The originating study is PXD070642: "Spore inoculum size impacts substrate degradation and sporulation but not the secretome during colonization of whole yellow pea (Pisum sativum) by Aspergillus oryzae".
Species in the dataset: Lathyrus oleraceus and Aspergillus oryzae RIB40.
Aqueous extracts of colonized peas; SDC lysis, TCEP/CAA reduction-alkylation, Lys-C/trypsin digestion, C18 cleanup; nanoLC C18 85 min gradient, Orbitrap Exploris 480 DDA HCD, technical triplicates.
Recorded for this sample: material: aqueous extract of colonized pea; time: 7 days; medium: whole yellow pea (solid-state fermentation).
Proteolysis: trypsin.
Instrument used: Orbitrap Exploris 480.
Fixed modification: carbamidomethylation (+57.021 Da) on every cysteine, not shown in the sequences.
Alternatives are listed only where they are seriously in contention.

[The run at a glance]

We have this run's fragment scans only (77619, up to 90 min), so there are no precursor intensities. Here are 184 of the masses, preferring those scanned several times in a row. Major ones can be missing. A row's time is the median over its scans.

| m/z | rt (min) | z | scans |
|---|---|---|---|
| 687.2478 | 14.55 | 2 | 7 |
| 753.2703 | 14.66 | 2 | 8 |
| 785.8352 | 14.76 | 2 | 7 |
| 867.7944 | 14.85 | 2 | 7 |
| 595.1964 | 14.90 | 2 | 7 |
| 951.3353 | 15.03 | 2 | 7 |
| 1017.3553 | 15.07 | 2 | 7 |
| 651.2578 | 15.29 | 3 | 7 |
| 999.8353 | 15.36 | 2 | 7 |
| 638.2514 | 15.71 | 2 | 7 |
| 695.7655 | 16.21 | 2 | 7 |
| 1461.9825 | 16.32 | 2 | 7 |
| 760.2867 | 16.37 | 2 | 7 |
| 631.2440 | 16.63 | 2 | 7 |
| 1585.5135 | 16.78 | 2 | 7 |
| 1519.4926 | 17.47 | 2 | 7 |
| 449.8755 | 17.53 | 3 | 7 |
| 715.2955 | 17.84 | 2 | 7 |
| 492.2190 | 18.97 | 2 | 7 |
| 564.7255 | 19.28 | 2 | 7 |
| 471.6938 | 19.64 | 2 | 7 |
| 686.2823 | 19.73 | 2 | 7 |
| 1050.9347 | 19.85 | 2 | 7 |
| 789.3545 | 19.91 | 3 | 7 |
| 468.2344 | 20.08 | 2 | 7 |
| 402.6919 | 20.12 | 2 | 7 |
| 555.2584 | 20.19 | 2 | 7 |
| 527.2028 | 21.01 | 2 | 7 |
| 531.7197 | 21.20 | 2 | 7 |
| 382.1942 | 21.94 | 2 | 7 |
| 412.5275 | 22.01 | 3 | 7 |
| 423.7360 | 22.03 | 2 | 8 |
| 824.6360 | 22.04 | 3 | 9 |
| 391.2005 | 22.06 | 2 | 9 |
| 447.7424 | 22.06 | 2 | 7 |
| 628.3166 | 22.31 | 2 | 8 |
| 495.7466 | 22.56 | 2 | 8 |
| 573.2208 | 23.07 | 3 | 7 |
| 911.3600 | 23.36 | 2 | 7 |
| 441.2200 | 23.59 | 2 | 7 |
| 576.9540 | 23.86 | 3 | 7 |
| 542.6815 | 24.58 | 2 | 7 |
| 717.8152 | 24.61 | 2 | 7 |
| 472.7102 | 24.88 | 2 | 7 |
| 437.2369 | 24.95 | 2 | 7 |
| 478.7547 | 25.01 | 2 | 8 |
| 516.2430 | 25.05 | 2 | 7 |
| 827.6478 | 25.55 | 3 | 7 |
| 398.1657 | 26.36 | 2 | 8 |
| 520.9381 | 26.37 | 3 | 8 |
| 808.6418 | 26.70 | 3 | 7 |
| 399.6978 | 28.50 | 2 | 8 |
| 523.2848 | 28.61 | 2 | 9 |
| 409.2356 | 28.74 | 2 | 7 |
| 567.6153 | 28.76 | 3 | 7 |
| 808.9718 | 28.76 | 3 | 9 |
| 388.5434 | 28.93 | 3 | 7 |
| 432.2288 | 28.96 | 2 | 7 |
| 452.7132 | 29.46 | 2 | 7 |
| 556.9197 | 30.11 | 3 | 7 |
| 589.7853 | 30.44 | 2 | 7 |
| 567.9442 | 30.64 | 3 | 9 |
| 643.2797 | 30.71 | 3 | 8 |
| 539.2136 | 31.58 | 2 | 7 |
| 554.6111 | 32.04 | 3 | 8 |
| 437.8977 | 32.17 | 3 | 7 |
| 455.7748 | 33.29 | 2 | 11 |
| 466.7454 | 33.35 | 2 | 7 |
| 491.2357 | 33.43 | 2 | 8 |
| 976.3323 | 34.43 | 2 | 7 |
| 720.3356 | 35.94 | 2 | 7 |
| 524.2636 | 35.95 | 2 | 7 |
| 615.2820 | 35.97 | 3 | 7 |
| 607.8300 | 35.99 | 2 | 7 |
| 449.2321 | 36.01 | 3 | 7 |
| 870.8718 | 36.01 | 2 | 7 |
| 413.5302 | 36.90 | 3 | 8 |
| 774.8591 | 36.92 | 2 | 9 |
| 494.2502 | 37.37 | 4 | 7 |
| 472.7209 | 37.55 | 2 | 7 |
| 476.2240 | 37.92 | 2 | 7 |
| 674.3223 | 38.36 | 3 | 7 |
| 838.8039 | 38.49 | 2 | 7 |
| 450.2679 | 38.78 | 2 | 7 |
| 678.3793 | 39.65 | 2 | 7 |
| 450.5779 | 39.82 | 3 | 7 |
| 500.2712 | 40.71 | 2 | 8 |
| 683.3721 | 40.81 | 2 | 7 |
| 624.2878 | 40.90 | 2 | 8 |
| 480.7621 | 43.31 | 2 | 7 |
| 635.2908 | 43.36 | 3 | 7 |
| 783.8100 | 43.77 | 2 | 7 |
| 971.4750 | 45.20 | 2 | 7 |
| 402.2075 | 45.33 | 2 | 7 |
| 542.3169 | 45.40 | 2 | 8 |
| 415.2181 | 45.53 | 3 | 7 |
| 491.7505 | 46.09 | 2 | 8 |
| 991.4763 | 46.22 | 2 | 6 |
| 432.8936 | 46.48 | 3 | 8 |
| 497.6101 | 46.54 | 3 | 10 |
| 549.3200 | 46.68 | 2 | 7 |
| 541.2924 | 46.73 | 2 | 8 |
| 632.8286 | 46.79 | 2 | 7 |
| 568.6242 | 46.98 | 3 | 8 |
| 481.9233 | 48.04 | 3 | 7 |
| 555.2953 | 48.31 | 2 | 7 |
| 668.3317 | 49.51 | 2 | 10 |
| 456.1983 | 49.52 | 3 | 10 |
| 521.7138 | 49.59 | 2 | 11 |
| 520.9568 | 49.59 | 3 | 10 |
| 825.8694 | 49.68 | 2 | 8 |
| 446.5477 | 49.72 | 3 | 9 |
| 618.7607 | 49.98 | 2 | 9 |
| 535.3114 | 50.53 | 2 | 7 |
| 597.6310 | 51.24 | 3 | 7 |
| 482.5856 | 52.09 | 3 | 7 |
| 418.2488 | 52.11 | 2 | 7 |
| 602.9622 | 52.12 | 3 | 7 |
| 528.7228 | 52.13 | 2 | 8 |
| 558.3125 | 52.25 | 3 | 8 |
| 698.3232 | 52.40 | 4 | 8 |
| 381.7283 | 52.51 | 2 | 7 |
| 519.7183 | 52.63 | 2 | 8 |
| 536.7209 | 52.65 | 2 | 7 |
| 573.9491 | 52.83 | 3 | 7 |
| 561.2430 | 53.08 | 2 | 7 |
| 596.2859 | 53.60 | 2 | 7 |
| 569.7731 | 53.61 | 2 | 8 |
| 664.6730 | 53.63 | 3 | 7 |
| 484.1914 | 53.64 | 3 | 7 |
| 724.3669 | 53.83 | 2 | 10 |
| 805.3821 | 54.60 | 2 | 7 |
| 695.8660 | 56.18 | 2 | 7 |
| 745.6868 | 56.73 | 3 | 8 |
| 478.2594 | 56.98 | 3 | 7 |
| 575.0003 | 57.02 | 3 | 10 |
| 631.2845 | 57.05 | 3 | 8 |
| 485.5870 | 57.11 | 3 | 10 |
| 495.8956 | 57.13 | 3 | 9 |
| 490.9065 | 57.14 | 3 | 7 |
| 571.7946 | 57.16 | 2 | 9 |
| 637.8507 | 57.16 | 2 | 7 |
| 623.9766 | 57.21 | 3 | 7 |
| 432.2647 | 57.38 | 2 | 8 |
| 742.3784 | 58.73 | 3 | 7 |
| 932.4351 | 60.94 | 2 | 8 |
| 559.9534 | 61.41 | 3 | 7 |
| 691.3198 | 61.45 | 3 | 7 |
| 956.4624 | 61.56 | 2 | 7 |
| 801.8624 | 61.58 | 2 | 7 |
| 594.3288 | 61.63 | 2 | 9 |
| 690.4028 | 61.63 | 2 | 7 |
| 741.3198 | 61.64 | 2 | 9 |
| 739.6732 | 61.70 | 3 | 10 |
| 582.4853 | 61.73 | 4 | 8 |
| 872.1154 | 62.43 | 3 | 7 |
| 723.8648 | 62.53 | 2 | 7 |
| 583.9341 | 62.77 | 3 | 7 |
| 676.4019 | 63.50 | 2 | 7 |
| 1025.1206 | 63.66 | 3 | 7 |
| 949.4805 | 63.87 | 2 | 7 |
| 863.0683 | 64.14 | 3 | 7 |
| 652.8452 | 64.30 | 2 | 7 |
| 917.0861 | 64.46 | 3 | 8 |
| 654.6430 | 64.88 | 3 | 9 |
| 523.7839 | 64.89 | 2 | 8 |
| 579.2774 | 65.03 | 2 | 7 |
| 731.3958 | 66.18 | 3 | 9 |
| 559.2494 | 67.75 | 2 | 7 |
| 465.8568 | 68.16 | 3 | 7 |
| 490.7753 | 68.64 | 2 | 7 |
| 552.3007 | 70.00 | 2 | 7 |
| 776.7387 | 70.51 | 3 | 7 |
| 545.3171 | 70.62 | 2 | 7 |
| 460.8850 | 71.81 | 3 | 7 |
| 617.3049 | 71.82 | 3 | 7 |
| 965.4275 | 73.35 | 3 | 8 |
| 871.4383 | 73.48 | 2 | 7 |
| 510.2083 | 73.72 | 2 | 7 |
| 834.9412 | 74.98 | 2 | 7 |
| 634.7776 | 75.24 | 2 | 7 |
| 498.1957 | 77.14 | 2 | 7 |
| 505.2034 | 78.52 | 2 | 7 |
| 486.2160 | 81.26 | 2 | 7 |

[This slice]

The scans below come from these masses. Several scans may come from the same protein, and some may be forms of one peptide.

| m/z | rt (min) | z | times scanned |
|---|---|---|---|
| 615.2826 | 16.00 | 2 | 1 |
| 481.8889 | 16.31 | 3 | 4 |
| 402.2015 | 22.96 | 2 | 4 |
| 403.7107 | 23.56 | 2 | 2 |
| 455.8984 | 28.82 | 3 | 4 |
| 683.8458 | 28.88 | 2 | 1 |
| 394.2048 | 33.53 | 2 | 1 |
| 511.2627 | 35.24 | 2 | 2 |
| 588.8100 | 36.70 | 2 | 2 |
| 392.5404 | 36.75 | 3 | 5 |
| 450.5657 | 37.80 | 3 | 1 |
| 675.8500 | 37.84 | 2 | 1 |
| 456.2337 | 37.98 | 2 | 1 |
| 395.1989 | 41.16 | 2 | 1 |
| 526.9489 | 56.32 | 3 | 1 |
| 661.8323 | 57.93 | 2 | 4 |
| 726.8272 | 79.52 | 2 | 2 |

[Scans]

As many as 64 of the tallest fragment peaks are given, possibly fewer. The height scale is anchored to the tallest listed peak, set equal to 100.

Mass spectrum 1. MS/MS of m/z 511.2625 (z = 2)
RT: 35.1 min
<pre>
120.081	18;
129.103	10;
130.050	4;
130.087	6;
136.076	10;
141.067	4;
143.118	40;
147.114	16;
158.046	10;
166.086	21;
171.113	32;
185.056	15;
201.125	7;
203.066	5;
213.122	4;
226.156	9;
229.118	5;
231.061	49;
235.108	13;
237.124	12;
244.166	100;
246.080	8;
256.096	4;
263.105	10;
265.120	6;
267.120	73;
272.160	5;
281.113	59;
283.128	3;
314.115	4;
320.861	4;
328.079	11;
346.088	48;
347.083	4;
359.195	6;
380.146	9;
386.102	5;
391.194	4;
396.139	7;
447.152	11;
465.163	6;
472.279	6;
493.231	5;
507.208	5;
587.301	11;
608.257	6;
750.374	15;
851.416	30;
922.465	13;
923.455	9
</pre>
Assignments:
| m/z | ion |
|---|---|
| 129.10 | y1-H2O |
| 130.09 | y1-NH3 |
| 136.08 | Y immonium |
| 143.12 | a2 |
| 147.11 | y1 |
| 171.11 | b2 |
| 226.16 | y2-H2O |
| 244.17 | y2 |
| 272.16 | b3 |
| 359.20 | y3 |
| 380.15 | int(TYD) |
| 472.28 | y4 |
| 493.23 | int(TYDL) |
| 507.21 | int(YDLD) |
| 587.30 | y5 |
| 750.37 | y6 |
| 851.42 | y7 |
| 922.47 | y8 |
Putative peptide: VATYDLDPK
Assignment confidence: almost certain
Protein: 2,3-bisphosphoglycerate-independent phosphoglycerate mutase (AO090005001300, Q2UQD0)

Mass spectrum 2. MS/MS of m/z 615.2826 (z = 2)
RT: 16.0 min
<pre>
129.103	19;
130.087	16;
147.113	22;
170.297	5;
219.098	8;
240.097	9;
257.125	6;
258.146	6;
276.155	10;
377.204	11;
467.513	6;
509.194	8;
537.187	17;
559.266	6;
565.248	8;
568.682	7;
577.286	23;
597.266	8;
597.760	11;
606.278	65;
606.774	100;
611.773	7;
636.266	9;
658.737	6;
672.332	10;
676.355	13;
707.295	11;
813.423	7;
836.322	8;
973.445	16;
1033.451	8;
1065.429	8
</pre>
Assignments:
| m/z | ion |
|---|---|
| 129.10 | y1-H2O |
| 130.09 | y1-NH3 |
| 147.11 | y1 |
| 240.10 | b2-NH3 |
| 257.13 | b2 |
| 258.15 | y2-H2O |
| 276.16 | y2 |
| 377.20 | y3 |
| 537.19 | b4-NH3 |
| 559.27 | y5-H2O |
| 577.29 | y5 |
| 606.28 | precursor-H2O²⁺ |
| 606.77 | precursor-NH3²⁺ |
| 636.27 | b5-NH3 |
| 676.36 | y6 |
| 707.30 | b6-NH3 |
| 813.42 | y7 |
| 973.45 | y8 |
Putative peptide: QQCHVAETEK
Assignment confidence: almost certain
Protein: 2,3-bisphosphoglycerate-independent phosphoglycerate mutase (AO090005001300, Q2UQD0)

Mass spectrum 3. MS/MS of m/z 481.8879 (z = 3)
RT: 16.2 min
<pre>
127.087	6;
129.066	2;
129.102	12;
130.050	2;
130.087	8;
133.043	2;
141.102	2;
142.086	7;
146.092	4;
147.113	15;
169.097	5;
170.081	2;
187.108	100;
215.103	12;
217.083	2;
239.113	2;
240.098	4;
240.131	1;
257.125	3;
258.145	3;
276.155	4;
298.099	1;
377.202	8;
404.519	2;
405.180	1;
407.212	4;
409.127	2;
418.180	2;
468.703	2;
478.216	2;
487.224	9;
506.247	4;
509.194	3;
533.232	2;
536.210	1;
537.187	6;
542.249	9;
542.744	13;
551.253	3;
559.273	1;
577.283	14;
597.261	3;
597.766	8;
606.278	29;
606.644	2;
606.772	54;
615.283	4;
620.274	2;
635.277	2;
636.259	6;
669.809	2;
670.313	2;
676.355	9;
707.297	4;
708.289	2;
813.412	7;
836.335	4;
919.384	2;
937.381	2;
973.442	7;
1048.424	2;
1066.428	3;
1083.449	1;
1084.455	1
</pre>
Against scan 2, this peptide measures about 214.09 Da heavier. Recurring here: that scan's y1, y2, y3, y5, y6, y7 and y8.
Assignments:
| m/z | ion |
|---|---|
| 129.10 | y1-H2O |
| 130.09 | y1-NH3 |
| 133.04 | C(cam) immonium |
| 147.11 | y1 |
| 187.11 | a2 |
| 215.10 | b2 |
| 257.13 | int(QQ) |
| 258.15 | y2-H2O |
| 276.16 | y2 |
| 298.10 | int(CH) |
| 377.20 | y3 |
| 407.21 | y7²⁺ |
| 478.22 | y8-H2O²⁺ |
| 487.22 | y8²⁺ |
| 506.25 | y4 |
| 542.25 | y9-H2O²⁺ |
| 542.74 | y9-NH3²⁺ |
| 551.25 | y9²⁺ |
| 559.27 | y5-H2O |
| 577.28 | y5 |
| 606.28 | y10-H2O²⁺ |
| 606.77 | y10-NH3²⁺ |
| 615.28 | y10²⁺ |
| 676.36 | y6 |
| 813.41 | y7 |
| 973.44 | y8 |
Putative peptide: DVQQCHVAETEK
Assignment confidence: almost certain
Protein: 2,3-bisphosphoglycerate-independent phosphoglycerate mutase (AO090005001300, Q2UQD0)

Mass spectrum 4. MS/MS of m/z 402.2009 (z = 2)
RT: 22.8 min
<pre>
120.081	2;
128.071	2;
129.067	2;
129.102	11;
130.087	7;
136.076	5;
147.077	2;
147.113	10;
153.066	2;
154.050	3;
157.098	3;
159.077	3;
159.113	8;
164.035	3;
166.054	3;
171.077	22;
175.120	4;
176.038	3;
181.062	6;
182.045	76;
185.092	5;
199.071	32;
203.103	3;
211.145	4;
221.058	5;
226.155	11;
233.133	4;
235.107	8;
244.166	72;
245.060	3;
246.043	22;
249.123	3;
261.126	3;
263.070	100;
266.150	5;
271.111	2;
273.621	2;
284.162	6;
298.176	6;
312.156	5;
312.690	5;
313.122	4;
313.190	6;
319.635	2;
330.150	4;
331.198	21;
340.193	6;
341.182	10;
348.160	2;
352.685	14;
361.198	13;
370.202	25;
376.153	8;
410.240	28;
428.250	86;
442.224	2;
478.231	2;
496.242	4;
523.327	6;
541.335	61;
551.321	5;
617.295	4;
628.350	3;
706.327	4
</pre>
Assignments:
| m/z | ion |
|---|---|
| 129.10 | y1-H2O |
| 130.09 | y1-NH3 |
| 147.11 | y1 |
| 157.10 | int(PS-CO) |
| 185.09 | int(PS) |
| 199.07 | b2-CH4SO |
| 211.15 | int(IP) |
| 226.16 | y2-H2O |
| 233.13 | int(M[Oxidation]I-CO) |
| 244.17 | y2 |
| 245.06 | b2-H2O |
| 261.13 | int(M[Oxidation]I) |
| 263.07 | b2 |
| 298.18 | int(IPS) |
| 312.16 | b3-CH4SO |
| 313.19 | y3-H2O |
| 331.20 | y3 |
| 348.16 | a3 |
| 370.20 | precursor-CH4SO²⁺ |
| 376.15 | b3 |
| 410.24 | y4-H2O |
| 428.25 | y4 |
| 496.24 | b5-CH4SO |
| 523.33 | y5-H2O |
| 541.34 | y5 |
Putative peptide: DM[Oxidation]IPSPK
Assignment confidence: almost certain
Protein: 2,3-bisphosphoglycerate-independent phosphoglycerate mutase (AO090005001300, Q2UQD0)

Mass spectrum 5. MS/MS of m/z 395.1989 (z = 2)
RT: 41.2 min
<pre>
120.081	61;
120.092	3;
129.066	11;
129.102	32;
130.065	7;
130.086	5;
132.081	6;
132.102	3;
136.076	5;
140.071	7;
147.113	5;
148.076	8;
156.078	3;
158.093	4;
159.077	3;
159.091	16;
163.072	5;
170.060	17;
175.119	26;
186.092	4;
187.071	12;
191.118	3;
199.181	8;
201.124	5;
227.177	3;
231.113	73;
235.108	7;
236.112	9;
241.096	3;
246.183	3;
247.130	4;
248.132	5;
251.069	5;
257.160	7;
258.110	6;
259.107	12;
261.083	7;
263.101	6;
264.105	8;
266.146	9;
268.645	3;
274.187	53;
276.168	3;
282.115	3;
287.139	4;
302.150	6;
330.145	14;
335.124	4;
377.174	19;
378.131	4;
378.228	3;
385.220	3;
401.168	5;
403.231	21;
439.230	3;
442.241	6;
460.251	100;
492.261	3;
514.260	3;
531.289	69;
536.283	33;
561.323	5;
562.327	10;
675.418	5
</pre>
Assignments:
| m/z | ion |
|---|---|
| 120.08 | F immonium |
| 129.07 | int(AG) |
| 158.09 | y1-NH3 |
| 159.08 | int(GE-CO) |
| 175.12 | y1 |
| 187.07 | int(GE) |
| 231.11 | a2 |
| 241.10 | b2-H2O |
| 257.16 | y2-NH3 |
| 258.11 | int(AGE) |
| 259.11 | b2 |
| 266.15 | y5²⁺ |
| 274.19 | y2 |
| 302.15 | a3 |
| 330.15 | b3 |
| 385.22 | y3-H2O |
| 403.23 | y3 |
| 442.24 | y4-H2O |
| 460.25 | y4 |
| 514.26 | y5-NH3 |
| 531.29 | y5 |
Putative peptide: [Gln->pyro-Glu]-QFAGEVR
Assignment confidence: almost certain
Protein: 2,3-bisphosphoglycerate-independent phosphoglycerate mutase (AO090005001300, Q2UQD0)

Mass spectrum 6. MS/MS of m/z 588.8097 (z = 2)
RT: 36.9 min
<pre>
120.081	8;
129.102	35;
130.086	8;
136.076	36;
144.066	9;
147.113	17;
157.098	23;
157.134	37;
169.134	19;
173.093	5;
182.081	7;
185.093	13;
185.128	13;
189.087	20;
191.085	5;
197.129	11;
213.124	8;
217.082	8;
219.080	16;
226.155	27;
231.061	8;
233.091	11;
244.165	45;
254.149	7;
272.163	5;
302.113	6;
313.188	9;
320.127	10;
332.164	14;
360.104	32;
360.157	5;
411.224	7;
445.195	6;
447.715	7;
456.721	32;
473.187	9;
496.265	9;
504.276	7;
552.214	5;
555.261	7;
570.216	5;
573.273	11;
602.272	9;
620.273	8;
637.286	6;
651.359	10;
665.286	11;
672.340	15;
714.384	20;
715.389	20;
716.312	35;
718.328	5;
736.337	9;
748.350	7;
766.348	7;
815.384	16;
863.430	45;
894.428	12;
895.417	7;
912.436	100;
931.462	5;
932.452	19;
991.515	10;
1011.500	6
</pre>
Assignments:
| m/z | ion |
|---|---|
| 120.08 | F immonium |
| 129.10 | y1-H2O |
| 130.09 | y1-NH3 |
| 136.08 | Y immonium |
| 147.11 | y1 |
| 157.10 | a2 |
| 185.09 | b2 |
| 226.16 | y2-H2O |
| 244.17 | y2 |
| 313.19 | b3 |
| 360.16 | int(PDF) |
| 496.27 | y8²⁺ |
| 504.28 | y4 |
| 620.27 | int(PDFPY) |
| 651.36 | y5 |
| 672.34 | b6 |
| 863.43 | y7 |
| 932.45 | b8 |
| 991.52 | y8 |
| 1011.50 | b9-H2O |
Putative peptide: SPKPDFPYPK as its M+1 isotope
Assignment confidence: almost certain
Protein: 2,3-bisphosphoglycerate-independent phosphoglycerate mutase (AO090005001300, Q2UQD0)

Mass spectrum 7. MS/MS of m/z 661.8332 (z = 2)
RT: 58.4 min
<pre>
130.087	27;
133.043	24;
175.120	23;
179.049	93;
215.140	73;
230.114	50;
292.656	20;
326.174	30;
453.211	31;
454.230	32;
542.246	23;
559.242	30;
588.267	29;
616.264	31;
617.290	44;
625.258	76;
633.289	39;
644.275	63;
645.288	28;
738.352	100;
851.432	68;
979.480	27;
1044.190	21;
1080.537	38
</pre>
Assignments:
| m/z | ion |
|---|---|
| 175.12 | y1 |
| 215.14 | a2 |
| 230.11 | int(TQ) |
| 326.17 | b3-H2O |
| 453.21 | y3 |
| 454.23 | b4-H2O |
| 625.26 | y5 |
| 738.35 | y6 |
| 851.43 | y7 |
| 979.48 | y8 |
| 1080.54 | y9 |
Putative peptide: EITQLLGDYDR
Assignment confidence: almost certain
Protein: 2,3-bisphosphoglycerate-independent phosphoglycerate mutase (AO090005001300, Q2UQD0)

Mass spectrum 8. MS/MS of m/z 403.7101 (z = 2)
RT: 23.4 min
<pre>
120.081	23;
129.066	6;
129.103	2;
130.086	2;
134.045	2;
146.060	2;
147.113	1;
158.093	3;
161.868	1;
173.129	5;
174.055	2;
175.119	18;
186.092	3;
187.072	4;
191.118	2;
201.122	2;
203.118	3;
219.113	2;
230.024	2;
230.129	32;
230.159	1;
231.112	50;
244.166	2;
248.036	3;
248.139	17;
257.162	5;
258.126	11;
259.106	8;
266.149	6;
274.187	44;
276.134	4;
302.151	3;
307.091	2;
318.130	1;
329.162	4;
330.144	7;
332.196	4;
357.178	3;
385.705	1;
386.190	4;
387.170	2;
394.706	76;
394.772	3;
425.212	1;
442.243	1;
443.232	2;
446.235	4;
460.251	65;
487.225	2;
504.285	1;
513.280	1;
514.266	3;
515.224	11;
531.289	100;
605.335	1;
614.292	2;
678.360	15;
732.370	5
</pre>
Against scan 5, the neutral mass is about 17.02 Da heavier. Shared peaks include scan 5's y1, y2, y4, y5 and y5²⁺. Moved by the same mass: scan 5's b2 to 276.13.
Assignments:
| m/z | ion |
|---|---|
| 120.08 | F immonium |
| 129.07 | int(AG) |
| 158.09 | y1-NH3 |
| 175.12 | y1 |
| 187.07 | int(GE) |
| 191.12 | int(FA-CO) |
| 219.11 | int(FA) |
| 248.14 | a2 |
| 257.16 | y2-NH3 |
| 258.13 | b2-H2O |
| 259.11 | b2-NH3 |
| 266.15 | y5²⁺ |
| 274.19 | y2 |
| 276.13 | b2 |
| 329.16 | b3-H2O |
| 330.14 | b3-NH3 |
| 357.18 | int(AGEV) |
| 387.17 | b4-NH3 |
| 394.71 | precursor-H2O²⁺ |
| 442.24 | y4-H2O |
| 460.25 | y4 |
| 513.28 | y5-H2O |
| 514.27 | y5-NH3 |
| 515.22 | b5-H2O |
| 531.29 | y5 |
| 614.29 | b6-H2O |
| 678.36 | y6 |
Putative peptide: QFAGEVR
Assignment confidence: almost certain
Protein: 2,3-bisphosphoglycerate-independent phosphoglycerate mutase (AO090005001300, Q2UQD0)

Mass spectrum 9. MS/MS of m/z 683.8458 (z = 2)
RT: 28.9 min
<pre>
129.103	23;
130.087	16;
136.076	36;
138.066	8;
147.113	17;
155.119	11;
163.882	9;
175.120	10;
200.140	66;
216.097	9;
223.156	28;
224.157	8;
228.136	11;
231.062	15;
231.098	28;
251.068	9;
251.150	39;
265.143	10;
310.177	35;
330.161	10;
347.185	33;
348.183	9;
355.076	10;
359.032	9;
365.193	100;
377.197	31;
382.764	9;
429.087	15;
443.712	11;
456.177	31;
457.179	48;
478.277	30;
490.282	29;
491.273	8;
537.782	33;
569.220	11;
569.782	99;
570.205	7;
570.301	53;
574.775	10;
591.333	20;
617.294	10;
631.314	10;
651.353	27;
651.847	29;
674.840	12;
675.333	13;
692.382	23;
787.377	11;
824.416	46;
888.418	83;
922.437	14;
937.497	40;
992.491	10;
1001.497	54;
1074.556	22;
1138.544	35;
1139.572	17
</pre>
Assignments:
| m/z | ion |
|---|---|
| 129.10 | y1-H2O |
| 130.09 | y1-NH3 |
| 136.08 | Y immonium |
| 147.11 | y1 |
| 200.14 | a2 |
| 223.16 | int(IH-CO) |
| 228.14 | b2 |
| 251.15 | int(IH) |
| 310.18 | y2 |
| 347.19 | b3-H2O |
| 365.19 | b3 |
| 478.28 | b4 |
| 537.78 | y9-CH4SO²⁺ |
| 569.78 | y9²⁺ |
| 674.84 | precursor-NH3²⁺ |
| 787.38 | y6 |
| 824.42 | y7-CH4SO |
| 888.42 | y7 |
| 937.50 | y8-CH4SO |
| 1001.50 | y8 |
| 1074.56 | y9-CH4SO |
| 1138.54 | y9 |
Putative peptide: NIHITTM[Oxidation]TQYK as its M+1 isotope
Assignment confidence: almost certain
Protein: 2,3-bisphosphoglycerate-independent phosphoglycerate mutase (AO090005001300, Q2UQD0)

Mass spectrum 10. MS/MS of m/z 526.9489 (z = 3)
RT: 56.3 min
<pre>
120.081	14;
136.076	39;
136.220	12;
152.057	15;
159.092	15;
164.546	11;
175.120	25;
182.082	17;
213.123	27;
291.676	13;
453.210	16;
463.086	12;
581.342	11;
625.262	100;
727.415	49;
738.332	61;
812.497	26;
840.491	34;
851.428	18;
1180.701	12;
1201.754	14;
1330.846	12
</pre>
Assignments:
| m/z | ion |
|---|---|
| 120.08 | b2-NH3²⁺ |
| 136.08 | Y immonium |
| 175.12 | y1 |
| 453.21 | y3 |
| 581.34 | b5-H2O |
| 625.26 | y5 |
| 727.42 | b6 |
| 738.33 | y6 |
| 812.50 | a7 |
| 840.49 | b7 |
| 851.43 | y7 |
Putative peptide: VREITQLLGDYDR as its M+1 isotope
Assignment confidence: highly likely
Protein: 2,3-bisphosphoglycerate-independent phosphoglycerate mutase (AO090005001300, Q2UQD0)

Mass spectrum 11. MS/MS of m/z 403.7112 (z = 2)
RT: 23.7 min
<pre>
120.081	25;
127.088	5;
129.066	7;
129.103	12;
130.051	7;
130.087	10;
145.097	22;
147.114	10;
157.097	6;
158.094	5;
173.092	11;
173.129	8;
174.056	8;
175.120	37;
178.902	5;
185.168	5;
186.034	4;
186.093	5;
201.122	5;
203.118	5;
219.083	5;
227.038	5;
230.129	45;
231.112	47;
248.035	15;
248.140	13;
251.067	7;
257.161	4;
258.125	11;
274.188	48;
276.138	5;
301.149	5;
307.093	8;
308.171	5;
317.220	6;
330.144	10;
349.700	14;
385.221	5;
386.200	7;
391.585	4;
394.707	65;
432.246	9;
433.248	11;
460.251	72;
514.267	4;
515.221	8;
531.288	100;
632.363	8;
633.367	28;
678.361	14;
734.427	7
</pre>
The same precursor as scan 8 and at about the same time. Recurring here: scan 8's b2, y1, y2, y4, y5 and y6.
Assignments:
| m/z | ion |
|---|---|
| 120.08 | F immonium |
| 129.07 | int(AG) |
| 158.09 | y1-NH3 |
| 175.12 | y1 |
| 248.14 | a2 |
| 257.16 | y2-NH3 |
| 258.13 | b2-H2O |
| 274.19 | y2 |
| 276.14 | b2 |
| 330.14 | b3-NH3 |
| 385.22 | y3-H2O |
| 386.20 | y3-NH3 |
| 394.71 | precursor-H2O²⁺ |
| 460.25 | y4 |
| 514.27 | y5-NH3 |
| 515.22 | b5-H2O |
| 531.29 | y5 |
| 678.36 | y6 |
Putative peptide: QFAGEVR
Assignment confidence: almost certain
Protein: 2,3-bisphosphoglycerate-independent phosphoglycerate mutase (AO090005001300, Q2UQD0)

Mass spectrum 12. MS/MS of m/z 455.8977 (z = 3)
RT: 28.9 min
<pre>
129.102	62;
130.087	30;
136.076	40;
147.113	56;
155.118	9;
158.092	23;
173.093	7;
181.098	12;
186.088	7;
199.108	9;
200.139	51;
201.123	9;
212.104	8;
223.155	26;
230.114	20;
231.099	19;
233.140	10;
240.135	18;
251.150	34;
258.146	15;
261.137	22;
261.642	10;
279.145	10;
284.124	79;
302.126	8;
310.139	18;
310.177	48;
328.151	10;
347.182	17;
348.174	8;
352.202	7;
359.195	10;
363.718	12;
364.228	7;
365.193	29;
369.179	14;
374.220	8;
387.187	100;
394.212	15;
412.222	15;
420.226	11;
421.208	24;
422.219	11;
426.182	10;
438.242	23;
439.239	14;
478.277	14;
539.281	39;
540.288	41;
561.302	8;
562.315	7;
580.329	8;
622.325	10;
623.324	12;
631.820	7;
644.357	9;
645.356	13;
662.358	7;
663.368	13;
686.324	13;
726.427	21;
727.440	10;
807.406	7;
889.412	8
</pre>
Assignments:
| m/z | ion |
|---|---|
| 129.10 | y1-H2O |
| 130.09 | y1-NH3 |
| 136.08 | Y immonium |
| 147.11 | y1 |
| 200.14 | a2 |
| 261.14 | y4-H2O²⁺ |
| 310.18 | y2 |
| 347.18 | b3-H2O |
| 365.19 | b3 |
| 420.23 | y3-H2O |
| 421.21 | y3-NH3 |
| 438.24 | y3 |
| 478.28 | b4 |
| 539.28 | y4 |
| 662.36 | b6-H2O |
| 686.32 | y5 |
Putative peptide: NIHITTM[Oxidation]TQYK
Assignment confidence: almost certain
Protein: 2,3-bisphosphoglycerate-independent phosphoglycerate mutase (AO090005001300, Q2UQD0)

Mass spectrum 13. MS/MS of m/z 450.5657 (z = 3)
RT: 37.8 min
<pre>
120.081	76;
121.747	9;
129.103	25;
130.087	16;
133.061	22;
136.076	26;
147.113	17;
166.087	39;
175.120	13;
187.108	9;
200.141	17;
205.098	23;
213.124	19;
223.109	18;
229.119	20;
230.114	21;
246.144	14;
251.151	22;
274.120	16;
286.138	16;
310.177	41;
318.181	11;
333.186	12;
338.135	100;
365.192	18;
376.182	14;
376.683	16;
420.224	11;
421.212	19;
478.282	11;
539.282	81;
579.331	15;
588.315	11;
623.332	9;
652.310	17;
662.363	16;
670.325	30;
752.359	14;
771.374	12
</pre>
Compared with scan 12, the neutral mass is about 16.00 Da lighter. Recurring here: that scan's b3, b4, y1, y2 and y4. Shifted by that mass: scan 12's y5 to 670.33.
Assignments:
| m/z | ion |
|---|---|
| 129.10 | y1-H2O |
| 130.09 | y1-NH3 |
| 136.08 | Y immonium |
| 147.11 | y1 |
| 200.14 | a2 |
| 310.18 | y2 |
| 365.19 | b3 |
| 420.22 | y3-H2O |
| 421.21 | y3-NH3 |
| 478.28 | b4 |
| 539.28 | y4 |
| 579.33 | b5 |
| 652.31 | y5-H2O |
| 662.36 | b6-H2O |
| 670.33 | y5 |
| 771.37 | y6 |
Putative peptide: NIHITTMTQYK
Assignment confidence: almost certain
Protein: 2,3-bisphosphoglycerate-independent phosphoglycerate mutase (AO090005001300, Q2UQD0)

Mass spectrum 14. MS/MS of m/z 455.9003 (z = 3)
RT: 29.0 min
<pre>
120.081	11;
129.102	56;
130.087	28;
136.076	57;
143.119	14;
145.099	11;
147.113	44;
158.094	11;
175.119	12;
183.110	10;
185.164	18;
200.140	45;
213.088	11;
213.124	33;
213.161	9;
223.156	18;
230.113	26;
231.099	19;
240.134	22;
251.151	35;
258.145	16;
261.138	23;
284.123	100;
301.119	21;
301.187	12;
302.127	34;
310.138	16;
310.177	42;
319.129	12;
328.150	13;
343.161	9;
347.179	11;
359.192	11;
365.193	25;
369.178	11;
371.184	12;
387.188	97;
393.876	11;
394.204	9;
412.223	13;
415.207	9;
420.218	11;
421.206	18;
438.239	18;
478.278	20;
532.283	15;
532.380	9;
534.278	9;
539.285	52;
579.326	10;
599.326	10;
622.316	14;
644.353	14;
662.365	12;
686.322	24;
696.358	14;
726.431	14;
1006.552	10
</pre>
The same precursor as scan 12 and at about the same time. Shared peaks include scan 12's b3, b4, y1, y2, y3, y4 and y5.
Assignments:
| m/z | ion |
|---|---|
| 129.10 | y1-H2O |
| 130.09 | y1-NH3 |
| 136.08 | Y immonium |
| 147.11 | y1 |
| 200.14 | a2 |
| 261.14 | y4-H2O²⁺ |
| 310.18 | y2 |
| 347.18 | b3-H2O |
| 365.19 | b3 |
| 421.21 | y3-NH3 |
| 438.24 | y3 |
| 478.28 | b4 |
| 539.29 | y4 |
| 579.33 | b5 |
| 662.37 | b6-H2O |
| 686.32 | y5 |
Putative peptide: NIHITTM[Oxidation]TQYK
Assignment confidence: almost certain
Protein: 2,3-bisphosphoglycerate-independent phosphoglycerate mutase (AO090005001300, Q2UQD0)

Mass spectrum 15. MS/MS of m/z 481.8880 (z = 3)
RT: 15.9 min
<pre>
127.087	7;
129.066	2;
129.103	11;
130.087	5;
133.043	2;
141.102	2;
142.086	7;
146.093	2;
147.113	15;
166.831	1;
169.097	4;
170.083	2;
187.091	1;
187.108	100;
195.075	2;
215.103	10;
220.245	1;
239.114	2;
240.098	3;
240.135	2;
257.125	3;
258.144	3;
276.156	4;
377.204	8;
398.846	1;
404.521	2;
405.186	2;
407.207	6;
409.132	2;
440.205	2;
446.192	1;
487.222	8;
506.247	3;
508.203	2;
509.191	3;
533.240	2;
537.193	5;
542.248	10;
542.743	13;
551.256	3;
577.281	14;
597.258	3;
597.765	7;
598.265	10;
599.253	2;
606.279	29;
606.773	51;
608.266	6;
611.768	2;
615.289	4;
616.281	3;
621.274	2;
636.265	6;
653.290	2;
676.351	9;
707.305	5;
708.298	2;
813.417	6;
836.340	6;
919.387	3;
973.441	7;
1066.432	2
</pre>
The same precursor as scan 3 and at about the same time. Shared peaks include that scan's y5, y6, y7, y7²⁺, y8, y8²⁺, y9²⁺ and y10²⁺.
Assignments:
| m/z | ion |
|---|---|
| 129.10 | y1-H2O |
| 130.09 | y1-NH3 |
| 133.04 | C(cam) immonium |
| 147.11 | y1 |
| 187.11 | a2 |
| 215.10 | b2 |
| 257.13 | int(QQ) |
| 258.14 | y2-H2O |
| 276.16 | y2 |
| 377.20 | y3 |
| 407.21 | y7²⁺ |
| 487.22 | y8²⁺ |
| 506.25 | y4 |
| 542.25 | y9-H2O²⁺ |
| 542.74 | y9-NH3²⁺ |
| 551.26 | y9²⁺ |
| 577.28 | y5 |
| 606.28 | y10-H2O²⁺ |
| 606.77 | y10-NH3²⁺ |
| 615.29 | y10²⁺ |
| 676.35 | y6 |
| 813.42 | y7 |
| 973.44 | y8 |
Putative peptide: DVQQCHVAETEK
Assignment confidence: almost certain
Protein: 2,3-bisphosphoglycerate-independent phosphoglycerate mutase (AO090005001300, Q2UQD0)

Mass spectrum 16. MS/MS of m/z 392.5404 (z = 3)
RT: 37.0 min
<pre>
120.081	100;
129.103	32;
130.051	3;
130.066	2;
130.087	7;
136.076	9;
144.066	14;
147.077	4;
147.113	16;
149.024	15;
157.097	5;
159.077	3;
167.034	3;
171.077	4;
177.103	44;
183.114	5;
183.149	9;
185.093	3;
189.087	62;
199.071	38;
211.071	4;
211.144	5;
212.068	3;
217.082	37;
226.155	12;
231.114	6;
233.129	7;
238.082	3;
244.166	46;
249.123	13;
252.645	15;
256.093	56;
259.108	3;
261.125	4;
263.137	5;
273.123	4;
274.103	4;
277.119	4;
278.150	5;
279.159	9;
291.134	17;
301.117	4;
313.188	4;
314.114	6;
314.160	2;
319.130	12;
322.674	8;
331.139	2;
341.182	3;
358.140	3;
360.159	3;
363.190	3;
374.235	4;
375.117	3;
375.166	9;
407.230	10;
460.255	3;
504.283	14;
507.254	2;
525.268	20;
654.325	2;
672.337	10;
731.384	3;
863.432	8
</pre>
Assignments:
| m/z | ion |
|---|---|
| 120.08 | F immonium |
| 129.10 | y1-H2O |
| 130.09 | y1-NH3 |
| 136.08 | Y immonium |
| 147.11 | y1 |
| 157.10 | b3²⁺ |
| 185.09 | b2 |
| 226.16 | y2-H2O |
| 244.17 | y2 |
| 252.65 | y4²⁺ |
| 263.14 | b5²⁺ |
| 313.19 | b3 |
| 341.18 | int(KPD) |
| 360.16 | int(PDF) |
| 407.23 | y3 |
| 504.28 | y4 |
| 507.25 | b5-H2O |
| 525.27 | b5 |
| 654.33 | b6-H2O |
| 672.34 | b6 |
| 863.43 | y7 |
Putative peptide: SPKPDFPYPK
Assignment confidence: almost certain
Protein: 2,3-bisphosphoglycerate-independent phosphoglycerate mutase (AO090005001300, Q2UQD0)

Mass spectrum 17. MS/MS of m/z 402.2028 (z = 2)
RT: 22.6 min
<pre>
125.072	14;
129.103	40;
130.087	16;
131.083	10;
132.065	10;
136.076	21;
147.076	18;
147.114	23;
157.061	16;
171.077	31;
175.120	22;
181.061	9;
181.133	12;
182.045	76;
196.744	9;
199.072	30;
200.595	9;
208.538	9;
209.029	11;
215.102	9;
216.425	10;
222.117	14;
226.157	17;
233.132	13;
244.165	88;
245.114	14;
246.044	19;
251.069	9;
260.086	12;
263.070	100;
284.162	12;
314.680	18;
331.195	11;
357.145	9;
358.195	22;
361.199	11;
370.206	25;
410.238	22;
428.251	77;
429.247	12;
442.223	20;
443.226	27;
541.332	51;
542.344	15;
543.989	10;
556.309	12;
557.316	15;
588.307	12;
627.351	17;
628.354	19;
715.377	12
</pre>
Same precursor as scan 4 and at about the same time. Recurring here: scan 4's b2, y1, y2, y3, y4 and y5.
Assignments:
| m/z | ion |
|---|---|
| 129.10 | y1-H2O |
| 130.09 | y1-NH3 |
| 147.11 | y1 |
| 199.07 | b2-CH4SO |
| 226.16 | y2-H2O |
| 244.17 | y2 |
| 263.07 | b2 |
| 331.20 | y3 |
| 370.21 | precursor-CH4SO²⁺ |
| 410.24 | y4-H2O |
| 428.25 | y4 |
| 541.33 | y5 |
Putative peptide: DM[Oxidation]IPSPK
Assignment confidence: almost certain
Protein: 2,3-bisphosphoglycerate-independent phosphoglycerate mutase (AO090005001300, Q2UQD0)

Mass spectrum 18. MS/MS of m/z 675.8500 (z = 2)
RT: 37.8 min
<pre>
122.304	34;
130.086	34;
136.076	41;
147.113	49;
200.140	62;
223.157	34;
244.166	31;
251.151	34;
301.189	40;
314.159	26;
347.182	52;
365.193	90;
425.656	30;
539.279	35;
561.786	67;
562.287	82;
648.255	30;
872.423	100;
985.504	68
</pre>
Assignments:
| m/z | ion |
|---|---|
| 130.09 | y1-NH3 |
| 136.08 | Y immonium |
| 147.11 | y1 |
| 200.14 | a2 |
| 223.16 | int(IH-CO) |
| 251.15 | int(IH) |
| 347.18 | b3-H2O |
| 365.19 | b3 |
| 539.28 | y4 |
| 561.79 | y9²⁺ |
| 562.29 | y9²⁺ M+1 |
| 872.42 | y7 |
| 985.50 | y8 |
Putative peptide: NIHITTMTQYK as its M+1 isotope
Assignment confidence: almost certain
Protein: 2,3-bisphosphoglycerate-independent phosphoglycerate mutase (AO090005001300, Q2UQD0)

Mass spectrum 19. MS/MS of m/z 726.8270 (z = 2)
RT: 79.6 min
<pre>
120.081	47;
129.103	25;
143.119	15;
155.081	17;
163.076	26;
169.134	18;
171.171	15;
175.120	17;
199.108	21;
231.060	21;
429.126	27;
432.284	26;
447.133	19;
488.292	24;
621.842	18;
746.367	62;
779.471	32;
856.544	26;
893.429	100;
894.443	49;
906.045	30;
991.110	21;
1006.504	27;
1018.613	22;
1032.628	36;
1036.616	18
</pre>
Assignments:
| m/z | ion |
|---|---|
| 120.08 | F immonium |
| 175.12 | y1 |
| 231.06 | b2 |
| 429.13 | b4-H2O |
| 447.13 | b4 |
| 746.37 | y5 |
| 893.43 | y6 |
| 1006.50 | y7 |
Putative peptide: DDDTLFFFNYR
Assignment confidence: almost certain
Protein: 2,3-bisphosphoglycerate-independent phosphoglycerate mutase (AO090005001300, Q2UQD0)

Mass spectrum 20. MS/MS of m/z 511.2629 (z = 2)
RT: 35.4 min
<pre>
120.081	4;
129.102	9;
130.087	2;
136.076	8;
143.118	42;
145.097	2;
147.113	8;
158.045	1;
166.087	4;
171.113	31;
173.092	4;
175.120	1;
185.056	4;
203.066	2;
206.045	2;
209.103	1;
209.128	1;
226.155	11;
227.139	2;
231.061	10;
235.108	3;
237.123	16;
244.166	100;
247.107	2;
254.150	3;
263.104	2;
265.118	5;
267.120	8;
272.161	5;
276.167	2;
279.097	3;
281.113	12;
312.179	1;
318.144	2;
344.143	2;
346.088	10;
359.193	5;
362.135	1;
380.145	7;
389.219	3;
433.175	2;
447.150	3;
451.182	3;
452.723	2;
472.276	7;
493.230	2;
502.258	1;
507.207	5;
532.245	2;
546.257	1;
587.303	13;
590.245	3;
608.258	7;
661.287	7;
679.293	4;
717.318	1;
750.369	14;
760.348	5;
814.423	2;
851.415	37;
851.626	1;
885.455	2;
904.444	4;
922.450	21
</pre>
Same precursor as scan 1 and at about the same time. The peaks in common include scan 1's y1, y2, y3, y4, y5, y6, y7 and y8.
Assignments:
| m/z | ion |
|---|---|
| 129.10 | y1-H2O |
| 130.09 | y1-NH3 |
| 136.08 | Y immonium |
| 143.12 | a2 |
| 145.10 | int(AT-CO) |
| 147.11 | y1 |
| 171.11 | b2 |
| 173.09 | int(AT) |
| 226.16 | y2-H2O |
| 227.14 | y2-NH3 |
| 237.12 | int(TY-CO) |
| 244.17 | y2 |
| 247.11 | int(TY-H2O) |
| 254.15 | b3-H2O |
| 265.12 | int(TY) |
| 272.16 | b3 |
| 279.10 | int(YD) |
| 344.14 | int(DLD) |
| 359.19 | y3 |
| 362.14 | int(TYD-H2O) |
| 380.15 | int(TYD) |
| 451.18 | int(ATYD) |
| 452.72 | y8-H2O²⁺ |
| 472.28 | y4 |
| 493.23 | int(TYDL) |
| 502.26 | precursor-H2O²⁺ |
| 507.21 | int(YDLD) |
| 532.25 | b5-H2O |
| 587.30 | y5 |
| 750.37 | y6 |
| 760.35 | b7-H2O |
| 851.42 | y7 |
| 904.44 | y8-H2O |
| 922.45 | y8 |
Putative peptide: VATYDLDPK
Assignment confidence: almost certain
Protein: 2,3-bisphosphoglycerate-independent phosphoglycerate mutase (AO090005001300, Q2UQD0)

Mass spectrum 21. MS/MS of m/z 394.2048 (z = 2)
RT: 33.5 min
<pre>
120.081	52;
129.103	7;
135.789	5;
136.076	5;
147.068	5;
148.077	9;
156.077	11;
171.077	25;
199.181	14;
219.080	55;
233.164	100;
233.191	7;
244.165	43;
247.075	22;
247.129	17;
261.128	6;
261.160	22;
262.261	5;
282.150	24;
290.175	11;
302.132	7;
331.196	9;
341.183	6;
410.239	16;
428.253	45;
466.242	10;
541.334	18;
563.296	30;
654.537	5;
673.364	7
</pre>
Relative to scan 4, the neutral mass is about 15.99 Da lighter. Recurring here: that scan's y2, y3, y4 and y5. Shifted by that mass: scan 4's b2 to 247.08.
Assignments:
| m/z | ion |
|---|---|
| 129.10 | y1-H2O |
| 219.08 | a2 |
| 244.17 | y2 |
| 247.08 | b2 |
| 331.20 | y3 |
| 410.24 | y4-H2O |
| 428.25 | y4 |
| 541.33 | y5 |
Putative peptide: DMIPSPK
Assignment confidence: almost certain
Protein: 2,3-bisphosphoglycerate-independent phosphoglycerate mutase (AO090005001300, Q2UQD0)

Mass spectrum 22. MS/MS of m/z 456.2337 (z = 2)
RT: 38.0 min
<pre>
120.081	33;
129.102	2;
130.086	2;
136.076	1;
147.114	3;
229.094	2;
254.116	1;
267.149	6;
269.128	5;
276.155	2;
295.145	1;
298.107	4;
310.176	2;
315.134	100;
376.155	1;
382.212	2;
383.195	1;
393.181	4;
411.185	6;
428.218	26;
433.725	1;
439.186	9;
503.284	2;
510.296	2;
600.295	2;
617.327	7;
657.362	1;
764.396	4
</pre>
Assignments:
| m/z | ion |
|---|---|
| 120.08 | F immonium |
| 129.10 | y1-H2O |
| 130.09 | y1-NH3 |
| 147.11 | y1 |
| 229.09 | int(NGG) |
| 267.15 | a2 |
| 276.16 | y2 |
| 295.15 | b2 |
| 503.28 | y5 |
| 600.30 | y6-NH3 |
| 617.33 | y6 |
| 764.40 | y7 |
Putative peptide: FFNGGIEK
Assignment confidence: highly likely
Protein: 2,3-bisphosphoglycerate-independent phosphoglycerate mutase (AO090005001300, Q2UQD0)

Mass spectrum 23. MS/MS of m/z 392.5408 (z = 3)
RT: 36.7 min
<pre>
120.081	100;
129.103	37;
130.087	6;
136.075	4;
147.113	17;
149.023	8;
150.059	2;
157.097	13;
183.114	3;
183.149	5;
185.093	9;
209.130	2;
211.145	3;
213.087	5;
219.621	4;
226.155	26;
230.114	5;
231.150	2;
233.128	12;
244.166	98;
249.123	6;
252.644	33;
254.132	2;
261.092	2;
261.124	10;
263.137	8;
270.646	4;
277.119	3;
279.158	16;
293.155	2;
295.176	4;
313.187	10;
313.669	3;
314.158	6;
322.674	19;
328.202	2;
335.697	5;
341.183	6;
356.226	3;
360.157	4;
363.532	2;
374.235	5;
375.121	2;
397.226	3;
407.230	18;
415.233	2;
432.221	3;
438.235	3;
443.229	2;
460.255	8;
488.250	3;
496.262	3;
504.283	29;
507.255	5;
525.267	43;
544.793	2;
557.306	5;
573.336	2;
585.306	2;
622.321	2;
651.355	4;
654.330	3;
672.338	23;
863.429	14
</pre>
Same precursor as scan 16 and at about the same time. The peaks in common include that scan's b5²⁺, b6, y1, y2, y3, y4, y4²⁺ and y7.
Assignments:
| m/z | ion |
|---|---|
| 120.08 | F immonium |
| 129.10 | y1-H2O |
| 130.09 | y1-NH3 |
| 136.08 | Y immonium |
| 147.11 | y1 |
| 157.10 | b3²⁺ |
| 185.09 | b2 |
| 213.09 | int(PD) |
| 226.16 | y2-H2O |
| 233.13 | int(PY-CO) |
| 244.17 | y2 |
| 252.64 | y4²⁺ |
| 254.13 | b5-H2O²⁺ |
| 261.12 | int(PY) |
| 263.14 | b5²⁺ |
| 295.18 | b3-H2O |
| 313.19 | b3 |
| 341.18 | int(KPD) |
| 360.16 | int(PDF) |
| 363.53 | y9³⁺ |
| 407.23 | y3 |
| 432.22 | y7²⁺ |
| 438.24 | int(PKPD) |
| 488.25 | int(KPDF) |
| 496.26 | y8²⁺ |
| 504.28 | y4 |
| 507.26 | b5-H2O |
| 525.27 | b5 |
| 544.79 | y9²⁺ |
| 585.31 | int(PKPDF) |
| 651.36 | y5 |
| 654.33 | b6-H2O |
| 672.34 | b6 |
| 863.43 | y7 |
Putative peptide: SPKPDFPYPK
Assignment confidence: almost certain
Protein: 2,3-bisphosphoglycerate-independent phosphoglycerate mutase (AO090005001300, Q2UQD0)

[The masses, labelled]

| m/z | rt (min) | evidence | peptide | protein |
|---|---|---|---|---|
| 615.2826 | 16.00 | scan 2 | QQCHVAETEK | 2,3-bisphosphoglycerate-independent phosphoglycerate mutase (Q2UQD0) |
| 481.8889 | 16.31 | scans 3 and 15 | DVQQCHVAETEK | 2,3-bisphosphoglycerate-independent phosphoglycerate mutase (Q2UQD0) |
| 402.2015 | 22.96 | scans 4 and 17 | DM[Oxidation]IPSPK | 2,3-bisphosphoglycerate-independent phosphoglycerate mutase (Q2UQD0) |
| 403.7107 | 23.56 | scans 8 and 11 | QFAGEVR | 2,3-bisphosphoglycerate-independent phosphoglycerate mutase (Q2UQD0) |
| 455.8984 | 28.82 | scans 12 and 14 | NIHITTM[Oxidation]TQYK | 2,3-bisphosphoglycerate-independent phosphoglycerate mutase (Q2UQD0) |
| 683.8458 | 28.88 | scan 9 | NIHITTM[Oxidation]TQYK as its M+1 isotope | 2,3-bisphosphoglycerate-independent phosphoglycerate mutase (Q2UQD0) |
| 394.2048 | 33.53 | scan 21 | DMIPSPK | 2,3-bisphosphoglycerate-independent phosphoglycerate mutase (Q2UQD0) |
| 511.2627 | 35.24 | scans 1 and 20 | VATYDLDPK | 2,3-bisphosphoglycerate-independent phosphoglycerate mutase (Q2UQD0) |
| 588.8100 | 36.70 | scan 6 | SPKPDFPYPK as its M+1 isotope | 2,3-bisphosphoglycerate-independent phosphoglycerate mutase (Q2UQD0) |
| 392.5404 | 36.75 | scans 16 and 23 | SPKPDFPYPK | 2,3-bisphosphoglycerate-independent phosphoglycerate mutase (Q2UQD0) |
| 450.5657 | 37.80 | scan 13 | NIHITTMTQYK | 2,3-bisphosphoglycerate-independent phosphoglycerate mutase (Q2UQD0) |
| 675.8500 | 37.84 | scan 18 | NIHITTMTQYK as its M+1 isotope | 2,3-bisphosphoglycerate-independent phosphoglycerate mutase (Q2UQD0) |
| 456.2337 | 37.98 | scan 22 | FFNGGIEK | 2,3-bisphosphoglycerate-independent phosphoglycerate mutase (Q2UQD0) |
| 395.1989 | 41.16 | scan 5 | [Gln->pyro-Glu]-QFAGEVR | 2,3-bisphosphoglycerate-independent phosphoglycerate mutase (Q2UQD0) |
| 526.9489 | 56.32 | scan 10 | VREITQLLGDYDR as its M+1 isotope | 2,3-bisphosphoglycerate-independent phosphoglycerate mutase (Q2UQD0) |
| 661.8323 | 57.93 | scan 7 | EITQLLGDYDR | 2,3-bisphosphoglycerate-independent phosphoglycerate mutase (Q2UQD0) |
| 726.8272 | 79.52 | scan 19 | DDDTLFFFNYR | 2,3-bisphosphoglycerate-independent phosphoglycerate mutase (Q2UQD0) |

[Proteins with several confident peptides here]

- Scans 1, 2, 3, 4, 5, 6, 7, 8, 9, 10, 11, 12, 13, 14, 15, 16, 17, 18, 19, 20, 21, 22 and 23: 11 peptides of 2,3-bisphosphoglycerate-independent phosphoglycerate mutase (AO090005001300, Q2UQD0). These scans cover residues 257-267, 271-304, 330-341 and 348-378 of its 520 residues.